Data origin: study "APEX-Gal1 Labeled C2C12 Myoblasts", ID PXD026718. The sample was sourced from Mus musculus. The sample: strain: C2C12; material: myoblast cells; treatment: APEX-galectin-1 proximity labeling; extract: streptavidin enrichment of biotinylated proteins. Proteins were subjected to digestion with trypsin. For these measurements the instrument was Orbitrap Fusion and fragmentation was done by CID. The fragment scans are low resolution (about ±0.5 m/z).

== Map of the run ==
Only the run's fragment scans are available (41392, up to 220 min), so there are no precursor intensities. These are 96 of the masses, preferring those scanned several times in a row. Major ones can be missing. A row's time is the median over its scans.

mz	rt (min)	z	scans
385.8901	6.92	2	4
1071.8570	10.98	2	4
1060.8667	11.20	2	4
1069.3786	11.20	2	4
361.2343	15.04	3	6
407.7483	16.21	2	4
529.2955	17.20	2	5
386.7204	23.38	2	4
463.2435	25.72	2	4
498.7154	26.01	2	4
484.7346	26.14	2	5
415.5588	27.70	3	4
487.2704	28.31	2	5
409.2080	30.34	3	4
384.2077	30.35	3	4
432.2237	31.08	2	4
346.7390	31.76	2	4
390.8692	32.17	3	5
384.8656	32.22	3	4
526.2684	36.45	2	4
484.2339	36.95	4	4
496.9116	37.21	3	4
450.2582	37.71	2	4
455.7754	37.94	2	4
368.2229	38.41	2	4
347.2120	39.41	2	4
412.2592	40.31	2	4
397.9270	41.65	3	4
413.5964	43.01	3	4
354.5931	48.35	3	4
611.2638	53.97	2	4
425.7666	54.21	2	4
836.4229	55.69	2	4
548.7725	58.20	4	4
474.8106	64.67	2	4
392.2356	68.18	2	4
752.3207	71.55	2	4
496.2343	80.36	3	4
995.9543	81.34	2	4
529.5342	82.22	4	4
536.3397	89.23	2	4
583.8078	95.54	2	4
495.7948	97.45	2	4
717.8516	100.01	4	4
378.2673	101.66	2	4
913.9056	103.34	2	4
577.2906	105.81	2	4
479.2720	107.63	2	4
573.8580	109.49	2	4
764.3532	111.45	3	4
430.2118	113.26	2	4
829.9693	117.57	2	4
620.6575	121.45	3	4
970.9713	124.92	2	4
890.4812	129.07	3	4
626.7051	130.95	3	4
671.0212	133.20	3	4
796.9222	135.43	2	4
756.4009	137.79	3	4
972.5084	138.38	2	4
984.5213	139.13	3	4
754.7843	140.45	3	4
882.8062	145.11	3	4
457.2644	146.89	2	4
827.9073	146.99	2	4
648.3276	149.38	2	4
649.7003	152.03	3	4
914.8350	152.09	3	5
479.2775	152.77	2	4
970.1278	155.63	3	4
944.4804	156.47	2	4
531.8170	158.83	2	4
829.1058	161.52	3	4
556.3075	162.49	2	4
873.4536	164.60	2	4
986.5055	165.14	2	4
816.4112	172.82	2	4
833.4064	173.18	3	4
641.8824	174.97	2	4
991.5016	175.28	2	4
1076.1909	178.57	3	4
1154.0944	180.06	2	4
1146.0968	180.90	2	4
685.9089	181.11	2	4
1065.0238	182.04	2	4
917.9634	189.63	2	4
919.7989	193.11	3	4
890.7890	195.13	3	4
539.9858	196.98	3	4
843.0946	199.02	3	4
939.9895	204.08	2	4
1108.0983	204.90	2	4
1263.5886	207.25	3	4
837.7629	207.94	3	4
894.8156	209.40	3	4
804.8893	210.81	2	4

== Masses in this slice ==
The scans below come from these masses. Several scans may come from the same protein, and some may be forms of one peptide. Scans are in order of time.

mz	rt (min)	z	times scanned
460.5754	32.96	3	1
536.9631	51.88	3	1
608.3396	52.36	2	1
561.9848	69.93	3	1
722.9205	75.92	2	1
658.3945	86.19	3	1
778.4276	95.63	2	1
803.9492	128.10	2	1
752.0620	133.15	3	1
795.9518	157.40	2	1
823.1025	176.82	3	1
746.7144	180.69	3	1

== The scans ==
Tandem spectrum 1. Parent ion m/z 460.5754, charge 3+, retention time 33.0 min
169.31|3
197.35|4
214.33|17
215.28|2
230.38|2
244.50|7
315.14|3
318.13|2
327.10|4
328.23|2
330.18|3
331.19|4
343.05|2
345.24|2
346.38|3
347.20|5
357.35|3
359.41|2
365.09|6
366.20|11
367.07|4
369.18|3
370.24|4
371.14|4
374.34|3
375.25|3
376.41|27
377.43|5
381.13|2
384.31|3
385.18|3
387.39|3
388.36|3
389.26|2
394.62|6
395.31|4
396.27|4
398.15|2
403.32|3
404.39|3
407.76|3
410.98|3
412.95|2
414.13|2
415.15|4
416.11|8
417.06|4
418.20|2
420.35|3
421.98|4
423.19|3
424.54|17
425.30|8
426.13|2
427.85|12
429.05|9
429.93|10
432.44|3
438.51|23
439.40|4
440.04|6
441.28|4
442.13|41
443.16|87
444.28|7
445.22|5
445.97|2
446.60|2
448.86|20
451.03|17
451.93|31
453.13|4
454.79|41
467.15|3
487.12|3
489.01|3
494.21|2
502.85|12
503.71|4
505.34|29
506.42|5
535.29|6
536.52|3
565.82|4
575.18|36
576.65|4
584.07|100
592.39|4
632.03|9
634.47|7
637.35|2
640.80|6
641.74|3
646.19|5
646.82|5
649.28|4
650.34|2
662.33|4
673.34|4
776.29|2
Top candidate: VNPHGSGPEEK(tmt), probability 0.99
Protein: Glypican-1 (Gpc1, Q9QZF2)
Identified fragments: b2 214.33, y1 376.41, y1 iso1 377.43, y10^3+ 427.85, y6^2+ or b9^2+ 438.51, prec-H2O^3+ 454.79, b10^2+ 502.85, b5 or y2 505.34, y9^2+ 584.07, b6 592.39, y10-H2O^2+ 632.03, y3 634.47

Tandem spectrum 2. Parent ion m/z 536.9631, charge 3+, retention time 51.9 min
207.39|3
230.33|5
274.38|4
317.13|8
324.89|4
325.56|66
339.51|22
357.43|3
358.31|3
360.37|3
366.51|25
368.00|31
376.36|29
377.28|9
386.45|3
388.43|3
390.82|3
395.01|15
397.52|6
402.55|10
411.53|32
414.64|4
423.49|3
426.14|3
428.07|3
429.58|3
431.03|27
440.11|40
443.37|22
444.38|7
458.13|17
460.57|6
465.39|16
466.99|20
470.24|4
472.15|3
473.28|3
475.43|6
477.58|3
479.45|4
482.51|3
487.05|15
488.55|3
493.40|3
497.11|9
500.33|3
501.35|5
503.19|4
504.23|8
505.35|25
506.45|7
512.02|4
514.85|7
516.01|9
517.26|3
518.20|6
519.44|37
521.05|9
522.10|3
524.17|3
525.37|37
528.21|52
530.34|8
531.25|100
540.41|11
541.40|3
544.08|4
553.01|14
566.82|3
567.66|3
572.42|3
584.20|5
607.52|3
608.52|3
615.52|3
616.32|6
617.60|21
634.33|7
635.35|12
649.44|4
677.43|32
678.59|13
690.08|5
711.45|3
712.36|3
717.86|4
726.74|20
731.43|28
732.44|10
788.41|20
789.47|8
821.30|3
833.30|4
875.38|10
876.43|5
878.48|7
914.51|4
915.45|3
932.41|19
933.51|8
Against scan 1, the neutral mass is about 229.16 Da heavier. Recurring here: scan 1's y1 and y3. Shifted by that mass, divided by the ion's charge: scan 1's b2 to 443.37, b10^2+ to 617.60.
Top candidate: (tmt)-VNPHGSGPEEK(tmt), probability 0.99
Protein: Glypican-1 (Gpc1, Q9QZF2)
Identified fragments: b4^2+ 339.51, y1-H2O 358.31, y4^2+ 366.51, b5^2+ 368.00, y1 376.36, y1 iso1 377.28, y5^2+ 395.01, b6^2+ 411.53, b7^2+ 440.11, b2 443.37, b2 iso1 444.38, y7^2+ 466.99, y2 505.35, y2 iso1 506.45, prec-H2O^3+ 531.25, b3 540.41, b3 iso1 541.40, b9^2+ 553.01, b10^2+ 617.60, y3 634.33, b4 677.43, b4 iso1 678.59, y4 731.43, y4 iso1 732.44, y5 788.41, y5 iso1 789.47, y6 875.38, y6 iso1 876.43, b7 878.48, y7 932.41, y7 iso1 933.51

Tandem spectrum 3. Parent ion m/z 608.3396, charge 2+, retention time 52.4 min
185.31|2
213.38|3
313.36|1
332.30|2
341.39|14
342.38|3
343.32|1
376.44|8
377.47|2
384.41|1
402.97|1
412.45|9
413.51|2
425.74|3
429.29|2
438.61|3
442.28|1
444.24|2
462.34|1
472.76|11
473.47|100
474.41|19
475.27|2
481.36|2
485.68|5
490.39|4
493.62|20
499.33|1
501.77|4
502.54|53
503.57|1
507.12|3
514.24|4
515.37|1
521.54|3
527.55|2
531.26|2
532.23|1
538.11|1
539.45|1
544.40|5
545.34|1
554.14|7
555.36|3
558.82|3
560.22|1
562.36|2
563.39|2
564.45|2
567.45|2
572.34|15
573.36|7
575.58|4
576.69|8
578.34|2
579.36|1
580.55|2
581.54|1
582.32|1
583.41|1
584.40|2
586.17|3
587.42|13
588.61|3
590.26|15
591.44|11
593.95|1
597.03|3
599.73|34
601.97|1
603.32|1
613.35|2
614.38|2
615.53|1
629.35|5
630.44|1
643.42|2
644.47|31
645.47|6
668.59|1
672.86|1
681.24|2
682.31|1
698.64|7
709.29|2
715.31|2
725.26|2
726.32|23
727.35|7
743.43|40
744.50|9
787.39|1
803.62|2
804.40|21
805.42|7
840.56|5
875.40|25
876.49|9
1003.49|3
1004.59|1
Top candidate: VIQAC(cam)GNPK(tmt), probability 0.99
Protein: Glypican-1 (Gpc1, Q9QZF2)
Identified fragments: b2 213.38, b3 341.39, y1 376.44, y1 iso1 377.47, b4 412.45, b4 iso1 413.51, y2 473.47, y2 iso1 474.41, y7^2+ 502.54, a5 544.40, b5 572.34, b5 iso1 573.36, y3 587.42, y3 iso1 588.61, prec-H2O^2+ 599.73, b6 629.35, b6 iso1 630.44, y4 644.47, y4 iso1 645.47, b7-NH3 726.32, b7-NH3 iso1 727.35, b7 743.43, b7 iso1 744.50, y5 804.40, y5 iso1 805.42, b8 840.56, y6 875.40, y6 iso1 876.49, y7 1003.49, y7 iso1 1004.59

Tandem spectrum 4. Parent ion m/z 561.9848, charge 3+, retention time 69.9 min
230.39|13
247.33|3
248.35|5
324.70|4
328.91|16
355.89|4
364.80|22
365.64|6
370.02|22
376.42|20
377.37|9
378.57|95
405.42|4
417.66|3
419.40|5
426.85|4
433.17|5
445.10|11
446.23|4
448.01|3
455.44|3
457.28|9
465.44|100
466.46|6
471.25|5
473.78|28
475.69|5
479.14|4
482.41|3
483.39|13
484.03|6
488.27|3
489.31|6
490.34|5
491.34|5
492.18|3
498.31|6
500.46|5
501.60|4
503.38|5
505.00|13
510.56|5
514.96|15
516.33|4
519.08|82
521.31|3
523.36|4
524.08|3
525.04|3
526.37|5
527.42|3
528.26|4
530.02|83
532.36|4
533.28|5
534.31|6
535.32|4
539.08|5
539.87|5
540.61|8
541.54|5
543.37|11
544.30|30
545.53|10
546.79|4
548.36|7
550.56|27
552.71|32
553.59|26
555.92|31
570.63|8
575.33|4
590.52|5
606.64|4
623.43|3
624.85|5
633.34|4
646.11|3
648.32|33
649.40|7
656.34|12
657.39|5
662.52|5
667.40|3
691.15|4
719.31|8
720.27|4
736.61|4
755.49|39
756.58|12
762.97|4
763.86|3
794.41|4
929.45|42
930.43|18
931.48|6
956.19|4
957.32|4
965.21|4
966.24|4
Top candidate: K(tmt)VAQVPLAPEC(cam)SR, probability 0.70; alternatively another sequence or form, probability 0.30
Protein: Glypican-1 (Gpc1, Q9QZF2), if the peptide is right
Identified fragments: b4^2+ 328.91, b5^2+ 378.57, b2 457.28, y8^2+ 465.44, b7^2+ 483.39, y9^2+ 514.96, b8^2+ 519.08, prec-H2O^3+ 555.92, y5 648.32, y5 iso1 649.40, b4 656.34, b4 iso1 657.39, y6 719.31, y6 iso1 720.27, b5 or b12^2+ 755.49, y8 929.45, y8 iso1 930.43

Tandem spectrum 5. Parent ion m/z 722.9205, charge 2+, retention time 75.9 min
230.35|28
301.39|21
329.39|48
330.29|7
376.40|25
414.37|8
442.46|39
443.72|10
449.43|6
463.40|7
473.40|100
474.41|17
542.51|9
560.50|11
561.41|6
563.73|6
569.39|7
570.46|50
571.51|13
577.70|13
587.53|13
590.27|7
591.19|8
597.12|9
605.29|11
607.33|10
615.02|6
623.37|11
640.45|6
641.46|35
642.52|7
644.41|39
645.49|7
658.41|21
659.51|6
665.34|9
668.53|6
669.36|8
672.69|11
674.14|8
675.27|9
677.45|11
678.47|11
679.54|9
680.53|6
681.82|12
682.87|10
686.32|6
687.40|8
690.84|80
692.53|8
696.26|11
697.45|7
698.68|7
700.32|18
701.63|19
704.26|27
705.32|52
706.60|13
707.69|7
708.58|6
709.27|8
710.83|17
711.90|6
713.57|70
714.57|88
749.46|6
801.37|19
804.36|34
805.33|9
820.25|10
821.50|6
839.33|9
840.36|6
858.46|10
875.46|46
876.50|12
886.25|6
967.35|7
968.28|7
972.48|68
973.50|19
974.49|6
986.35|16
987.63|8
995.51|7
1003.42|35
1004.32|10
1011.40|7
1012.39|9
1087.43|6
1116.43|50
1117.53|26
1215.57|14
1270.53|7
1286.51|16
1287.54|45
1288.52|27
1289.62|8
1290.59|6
Compared with scan 3, the neutral mass is about 229.16 Da heavier. Shared peaks include that scan's y1, y2, y3, y4, y5, y6 and y7. Shifted by that mass: scan 3's b2 to 442.46, b3 to 570.46, b4 to 641.46, b5 to 801.37, b6 to 858.46.
Top candidate: (tmt)-VIQAC(cam)GNPK(tmt), probability 0.99
Protein: Glypican-1 (Gpc1, Q9QZF2)
Identified fragments: a1 301.39, b1 329.39, y1 376.40, a2 414.37, b2 442.46, y2 473.40, y2 iso1 474.41, a3 542.51, y3-H2O 569.39, b3 570.46, b3 iso1 571.51, y3 587.53, b4-H2O 623.37, b4 641.46, b4 iso1 642.52, y4 644.41, y4 iso1 645.49, prec-H2O^2+ 713.57, b5 801.37, y5 804.36, y5 iso1 805.33, b6 858.46, y6 875.46, y6 iso1 876.50, b7 972.48, b7 iso1 973.50, y7 1003.42, y7 iso1 1004.32, y8 1116.43, y8 iso1 1117.53

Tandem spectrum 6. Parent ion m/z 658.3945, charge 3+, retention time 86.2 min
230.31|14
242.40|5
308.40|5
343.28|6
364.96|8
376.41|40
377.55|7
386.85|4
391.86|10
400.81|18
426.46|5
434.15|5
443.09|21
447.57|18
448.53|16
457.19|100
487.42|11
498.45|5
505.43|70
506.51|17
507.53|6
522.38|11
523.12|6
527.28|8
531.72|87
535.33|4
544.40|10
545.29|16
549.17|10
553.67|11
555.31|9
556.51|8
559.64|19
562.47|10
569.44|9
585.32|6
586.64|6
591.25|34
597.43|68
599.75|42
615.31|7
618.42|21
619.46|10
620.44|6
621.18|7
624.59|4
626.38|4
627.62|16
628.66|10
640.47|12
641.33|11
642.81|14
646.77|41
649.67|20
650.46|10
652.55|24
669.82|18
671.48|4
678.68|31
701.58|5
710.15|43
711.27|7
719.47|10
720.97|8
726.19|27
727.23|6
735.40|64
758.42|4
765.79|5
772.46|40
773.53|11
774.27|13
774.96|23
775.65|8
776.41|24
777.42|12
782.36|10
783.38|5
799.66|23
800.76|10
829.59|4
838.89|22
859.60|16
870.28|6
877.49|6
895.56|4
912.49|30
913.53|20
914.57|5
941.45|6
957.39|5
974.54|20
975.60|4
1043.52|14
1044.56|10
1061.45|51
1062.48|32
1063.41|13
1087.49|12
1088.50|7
Top candidate: LALQEK(tmt)PSTGTLEK(tmt), probability 0.99
Protein: Glypican-1 (Gpc1, Q9QZF2)
Identified fragments: y1 376.41, y1 iso1 377.55, b6^2+ 457.19, y2 or b7^2+ 505.43, y8^2+ 531.72, b8^2+ 549.17, b5 555.31, y11^3+ 559.64, y12^3+ 597.43, b9^2+ 599.75, y3 618.42, y3 iso1 619.46, prec-H2O^3+ 652.55, b11^2+ 678.68, y9^2+ 710.15, y4 719.47, b12^2+ 735.40, y5-H2O 758.42, y5 776.41, y5 iso1 777.42, b13^2+ 799.66, y11^2+ 838.89, y6 877.49, b6 912.49, b6 iso1 913.53, y8 1061.45, y8 iso1 1062.48

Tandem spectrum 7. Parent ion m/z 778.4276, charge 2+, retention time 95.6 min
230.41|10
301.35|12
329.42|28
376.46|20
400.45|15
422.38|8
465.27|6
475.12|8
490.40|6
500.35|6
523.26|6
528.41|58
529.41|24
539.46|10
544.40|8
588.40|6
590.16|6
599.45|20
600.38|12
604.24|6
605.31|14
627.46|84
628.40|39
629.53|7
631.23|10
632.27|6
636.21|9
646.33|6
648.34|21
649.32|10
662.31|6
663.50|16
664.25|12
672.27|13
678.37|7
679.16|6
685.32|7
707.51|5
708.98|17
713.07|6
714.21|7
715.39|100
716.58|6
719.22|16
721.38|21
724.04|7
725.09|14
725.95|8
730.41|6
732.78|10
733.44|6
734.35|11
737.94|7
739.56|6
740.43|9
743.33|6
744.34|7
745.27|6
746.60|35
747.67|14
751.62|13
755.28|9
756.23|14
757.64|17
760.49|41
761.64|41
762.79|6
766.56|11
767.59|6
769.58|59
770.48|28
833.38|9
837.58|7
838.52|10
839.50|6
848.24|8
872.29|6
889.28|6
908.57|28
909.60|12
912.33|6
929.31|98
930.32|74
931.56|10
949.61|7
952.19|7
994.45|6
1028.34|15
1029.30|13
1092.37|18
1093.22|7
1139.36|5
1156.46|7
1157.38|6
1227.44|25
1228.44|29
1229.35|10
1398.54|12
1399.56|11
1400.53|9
Top candidate: (tmt)-VAQVPLAPEC(cam)SR, probability 0.99
Protein: Glypican-1 (Gpc1, Q9QZF2)
Identified fragments: a1 301.35, b1 329.42, b2 400.45, y3 422.38, y8^2+ 465.27, a3 500.35, b3 528.41, b3 iso1 529.41, a4 599.45, b4 627.46, b4 iso1 628.40, y5-NH3 631.23, y5 648.34, y5 iso1 649.32, b5-NH3 707.51, y6 719.22, prec-H2O^2+ 769.58, b6 837.58, b7 908.57, b7 iso1 909.60, y8 929.31, y8 iso1 930.32, y9 1028.34, y10 1156.46, y10 iso1 1157.38, y11 1227.44

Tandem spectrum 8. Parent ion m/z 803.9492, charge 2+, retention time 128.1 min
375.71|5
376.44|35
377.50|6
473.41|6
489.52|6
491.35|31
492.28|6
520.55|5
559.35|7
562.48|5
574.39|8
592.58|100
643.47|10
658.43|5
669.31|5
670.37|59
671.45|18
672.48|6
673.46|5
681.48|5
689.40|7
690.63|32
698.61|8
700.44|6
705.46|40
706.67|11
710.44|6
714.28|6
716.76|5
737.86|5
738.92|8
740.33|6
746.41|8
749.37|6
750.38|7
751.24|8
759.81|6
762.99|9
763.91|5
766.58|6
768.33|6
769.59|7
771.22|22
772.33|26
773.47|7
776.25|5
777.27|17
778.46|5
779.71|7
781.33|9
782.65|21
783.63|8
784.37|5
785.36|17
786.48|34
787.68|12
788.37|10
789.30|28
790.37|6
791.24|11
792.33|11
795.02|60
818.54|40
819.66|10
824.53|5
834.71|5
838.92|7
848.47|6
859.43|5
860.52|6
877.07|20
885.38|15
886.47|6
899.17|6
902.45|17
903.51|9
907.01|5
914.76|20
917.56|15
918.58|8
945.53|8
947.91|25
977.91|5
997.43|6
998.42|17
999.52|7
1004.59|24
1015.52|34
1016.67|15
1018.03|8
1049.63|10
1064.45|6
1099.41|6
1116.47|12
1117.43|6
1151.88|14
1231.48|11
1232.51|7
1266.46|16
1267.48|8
Top candidate: NLLDSM(ox)VLITDK(tmt), probability 0.99
Protein: Glypican-1 (Gpc1, Q9QZF2)
Identified fragments: y1 376.44, y1 iso1 377.50, y2-H2O 473.41, y2 491.35, y2 iso1 492.28, y3-H2O 574.39, y3 592.58, y10^2+ 690.63, y4 705.46, b7-NH3 772.33, b7-NH3 iso1 773.47, b7 789.30, b7 iso1 790.37, prec-H2O^2+ 795.02, y5 818.54, y5 iso1 819.66, b8-NH3 885.38, b8-NH3 iso1 886.47, b8 902.45, b8 iso1 903.51, y6 917.56, y6 iso1 918.58, b9-NH3 998.42, b9-NH3 iso1 999.52, b9 1015.52, b9 iso1 1016.67, b10 1116.47, b10 iso1 1117.43, y8 1151.88, b11 1231.48, b11 iso1 1232.51, y9 1266.46, y9 iso1 1267.48

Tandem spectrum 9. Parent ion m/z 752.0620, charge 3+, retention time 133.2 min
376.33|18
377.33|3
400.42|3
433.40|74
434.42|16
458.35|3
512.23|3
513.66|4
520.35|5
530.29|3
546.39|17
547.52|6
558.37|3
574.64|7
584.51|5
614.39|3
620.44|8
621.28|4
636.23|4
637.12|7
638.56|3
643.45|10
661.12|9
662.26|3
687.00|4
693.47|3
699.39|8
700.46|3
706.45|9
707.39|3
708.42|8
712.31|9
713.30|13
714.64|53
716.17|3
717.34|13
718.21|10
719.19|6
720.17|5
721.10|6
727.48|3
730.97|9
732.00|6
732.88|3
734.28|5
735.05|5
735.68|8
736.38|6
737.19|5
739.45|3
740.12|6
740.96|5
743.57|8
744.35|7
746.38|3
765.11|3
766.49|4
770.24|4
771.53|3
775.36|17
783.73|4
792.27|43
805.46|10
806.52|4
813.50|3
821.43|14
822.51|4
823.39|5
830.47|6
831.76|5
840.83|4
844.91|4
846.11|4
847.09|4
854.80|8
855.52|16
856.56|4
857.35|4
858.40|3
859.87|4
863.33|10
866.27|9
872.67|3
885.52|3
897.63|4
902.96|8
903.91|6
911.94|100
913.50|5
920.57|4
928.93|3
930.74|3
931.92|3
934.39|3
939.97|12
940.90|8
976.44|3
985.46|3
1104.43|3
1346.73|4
Top candidate: QLHPQLLPDDYLDC(cam)LGK(tmt), probability 0.99
Protein: Glypican-1 (Gpc1, Q9QZF2)
Identified fragments: y1 376.33, y1 iso1 377.33, y2 433.40, y2 iso1 434.42, y3 546.39, y3 iso1 547.52, b11^2+ 661.12, b6-H2O 699.39, y4 706.45, y4 iso1 707.39, y10^2+ 713.30, b6 or b12^2+ 717.34, b13^2+ 775.36, b7-NH3 813.50, y5 821.43, y5 iso1 822.51, b7 830.47, b14^2+ 854.80, b15^2+ 911.94, b16^2+ 939.97

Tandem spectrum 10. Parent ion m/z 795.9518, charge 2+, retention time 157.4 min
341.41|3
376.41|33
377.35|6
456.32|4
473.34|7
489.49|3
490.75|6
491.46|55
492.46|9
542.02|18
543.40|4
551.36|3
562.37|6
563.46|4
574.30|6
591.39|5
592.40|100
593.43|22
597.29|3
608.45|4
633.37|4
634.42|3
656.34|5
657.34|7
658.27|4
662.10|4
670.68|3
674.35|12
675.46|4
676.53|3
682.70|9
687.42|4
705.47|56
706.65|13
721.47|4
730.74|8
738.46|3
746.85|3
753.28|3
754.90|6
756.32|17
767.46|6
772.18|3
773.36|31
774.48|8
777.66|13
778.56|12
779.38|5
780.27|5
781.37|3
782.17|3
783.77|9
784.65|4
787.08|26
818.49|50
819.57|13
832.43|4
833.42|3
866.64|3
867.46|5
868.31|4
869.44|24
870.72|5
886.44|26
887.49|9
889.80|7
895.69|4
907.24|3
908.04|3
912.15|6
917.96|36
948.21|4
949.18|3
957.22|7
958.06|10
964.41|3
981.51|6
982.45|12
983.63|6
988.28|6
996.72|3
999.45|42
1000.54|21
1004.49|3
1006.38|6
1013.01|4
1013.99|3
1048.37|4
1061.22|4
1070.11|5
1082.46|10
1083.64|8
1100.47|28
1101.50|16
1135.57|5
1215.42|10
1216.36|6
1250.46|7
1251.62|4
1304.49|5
Relative to scan 8, this peptide measures about 15.99 Da lighter. Recurring here: that scan's y1, y2, y3, y4, y5 and y6. Moved by the same mass: scan 8's b7 to 773.36, b8 to 886.44, b9 to 999.45, b10 to 1100.47, b11 to 1215.42.
Top candidate: NLLDSMVLITDK(tmt), probability 0.99
Protein: Glypican-1 (Gpc1, Q9QZF2)
Identified fragments: y1 376.41, y1 iso1 377.35, b4 456.32, y2-H2O 473.34, y2 491.46, y2 iso1 492.46, b5 543.40, y3-H2O 574.30, y3 592.40, y3 iso1 593.43, b6-H2O 656.34, b6-NH3 657.34, b6 674.35, b6 iso1 675.46, y10^2+ 682.70, y4-H2O 687.42, y4 705.47, y4 iso1 706.65, b7-NH3 756.32, b7 773.36, b7 iso1 774.48, prec-H2O^2+ 787.08, y5 818.49, y5 iso1 819.57, b8-NH3 869.44, b8 886.44, b8 iso1 887.49, y6 917.96, b9-H2O 981.51, b9-NH3 982.45, b9-NH3 iso1 983.63, b9 999.45, b9 iso1 1000.54, b10-H2O 1082.46, b10 1100.47, b10 iso1 1101.50, y8 1135.57, b11 1215.42, b11 iso1 1216.36

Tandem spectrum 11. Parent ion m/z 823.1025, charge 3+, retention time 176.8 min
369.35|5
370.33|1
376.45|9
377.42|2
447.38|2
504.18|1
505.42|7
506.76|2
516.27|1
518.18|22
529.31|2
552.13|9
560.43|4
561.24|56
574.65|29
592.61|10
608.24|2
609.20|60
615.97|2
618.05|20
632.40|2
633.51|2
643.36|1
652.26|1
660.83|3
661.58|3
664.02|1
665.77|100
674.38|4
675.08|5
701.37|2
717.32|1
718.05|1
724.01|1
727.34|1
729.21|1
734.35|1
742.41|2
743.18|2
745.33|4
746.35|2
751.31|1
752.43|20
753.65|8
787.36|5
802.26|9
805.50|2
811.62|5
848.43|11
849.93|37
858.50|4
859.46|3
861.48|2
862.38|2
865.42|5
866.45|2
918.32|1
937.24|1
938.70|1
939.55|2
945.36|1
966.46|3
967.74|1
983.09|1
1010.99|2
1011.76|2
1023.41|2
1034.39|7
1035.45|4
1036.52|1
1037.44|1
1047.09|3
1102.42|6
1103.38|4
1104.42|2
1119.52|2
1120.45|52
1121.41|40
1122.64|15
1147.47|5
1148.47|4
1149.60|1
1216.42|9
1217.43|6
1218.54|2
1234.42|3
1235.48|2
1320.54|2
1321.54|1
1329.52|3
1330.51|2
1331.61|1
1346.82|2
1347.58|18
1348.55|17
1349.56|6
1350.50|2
Top candidate: (tmt)-DIQDFWISLPGTLC(cam)SEK(tmt), probability 0.99
Protein: Glypican-1 (Gpc1, Q9QZF2)
Identified fragments: y1 376.45, y1 iso1 377.42, y2 505.42, y8-H2O^2+ or y8-NH3^2+ 552.13, y8^2+ 561.24, y3 592.61, b8^2+ 618.05, y10^2+ 660.83, b9-H2O^2+ 665.77, b9^2+ 674.38, y4 752.43, b12^2+ 802.26, b5 848.43, b13^2+ 858.50, y5 865.42, y5 iso1 866.45, y6 966.46, y7 1023.41, b6 1034.39, b6 iso1 1035.45, y8 1120.45, y8 iso1 1121.41, b7 1147.47, b7 iso1 1148.47, b9 1347.58, b9 iso1 1348.55

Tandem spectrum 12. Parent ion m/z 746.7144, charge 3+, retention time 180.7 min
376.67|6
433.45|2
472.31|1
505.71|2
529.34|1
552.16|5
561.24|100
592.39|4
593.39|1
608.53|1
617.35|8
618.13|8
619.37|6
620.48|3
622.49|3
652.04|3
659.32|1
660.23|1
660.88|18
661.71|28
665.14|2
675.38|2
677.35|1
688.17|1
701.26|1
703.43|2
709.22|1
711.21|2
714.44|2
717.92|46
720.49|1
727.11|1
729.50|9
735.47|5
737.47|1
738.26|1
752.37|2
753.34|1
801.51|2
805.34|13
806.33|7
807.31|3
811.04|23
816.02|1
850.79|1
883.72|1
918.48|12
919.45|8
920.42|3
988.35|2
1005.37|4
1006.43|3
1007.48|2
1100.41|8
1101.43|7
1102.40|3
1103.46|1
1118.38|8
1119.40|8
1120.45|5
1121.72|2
Against scan 11, this peptide measures about 229.16 Da lighter. The peaks in common include that scan's y3, y8^2+ and y10^2+. Moved by the same mass: scan 11's b6 to 805.34, b7 to 918.48, b9 to 1118.38.
Top candidate: DIQDFWISLPGTLC(cam)SEK(tmt), probability 0.99
Protein: Glypican-1 (Gpc1, Q9QZF2)
Identified fragments: y4^2+ 376.67, y5^2+ 433.45, y8^2+ 561.24, y3 592.39, y3 iso1 593.39, y9^2+ 617.35, y10-H2O^2+ 652.04, y10^2+ 660.88, b6 805.34, b6 iso1 806.33, b7 918.48, b7 iso1 919.45, b9-H2O 1100.41, b9-H2O iso1 1101.43, b9 1118.38

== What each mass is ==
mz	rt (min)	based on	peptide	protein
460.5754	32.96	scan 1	VNPHGSGPEEK(tmt)	Gpc1
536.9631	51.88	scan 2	(tmt)-VNPHGSGPEEK(tmt)	Gpc1
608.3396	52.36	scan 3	VIQAC(cam)GNPK(tmt)	Gpc1
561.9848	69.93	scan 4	K(tmt)VAQVPLAPEC(cam)SR (uncertain)	Gpc1, if the peptide is right
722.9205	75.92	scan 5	(tmt)-VIQAC(cam)GNPK(tmt)	Gpc1
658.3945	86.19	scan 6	LALQEK(tmt)PSTGTLEK(tmt)	Gpc1
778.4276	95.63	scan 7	(tmt)-VAQVPLAPEC(cam)SR	Gpc1
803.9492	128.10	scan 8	NLLDSM(ox)VLITDK(tmt)	Gpc1
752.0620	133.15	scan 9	QLHPQLLPDDYLDC(cam)LGK(tmt)	Gpc1
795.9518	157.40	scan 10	NLLDSMVLITDK(tmt)	Gpc1
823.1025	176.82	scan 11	(tmt)-DIQDFWISLPGTLC(cam)SEK(tmt)	Gpc1
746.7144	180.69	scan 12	DIQDFWISLPGTLC(cam)SEK(tmt)	Gpc1

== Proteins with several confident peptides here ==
- Scans 1, 2, 3, 5, 6, 7, 8, 9, 10, 11 and 12: 7 peptides of Glypican-1 (Gpc1, Q9QZF2). These scans cover residues 177-193, 236-247, 291-302, 338-357, 363-376 and 387-403 of its 557 residues. Scan 4 may belong here too.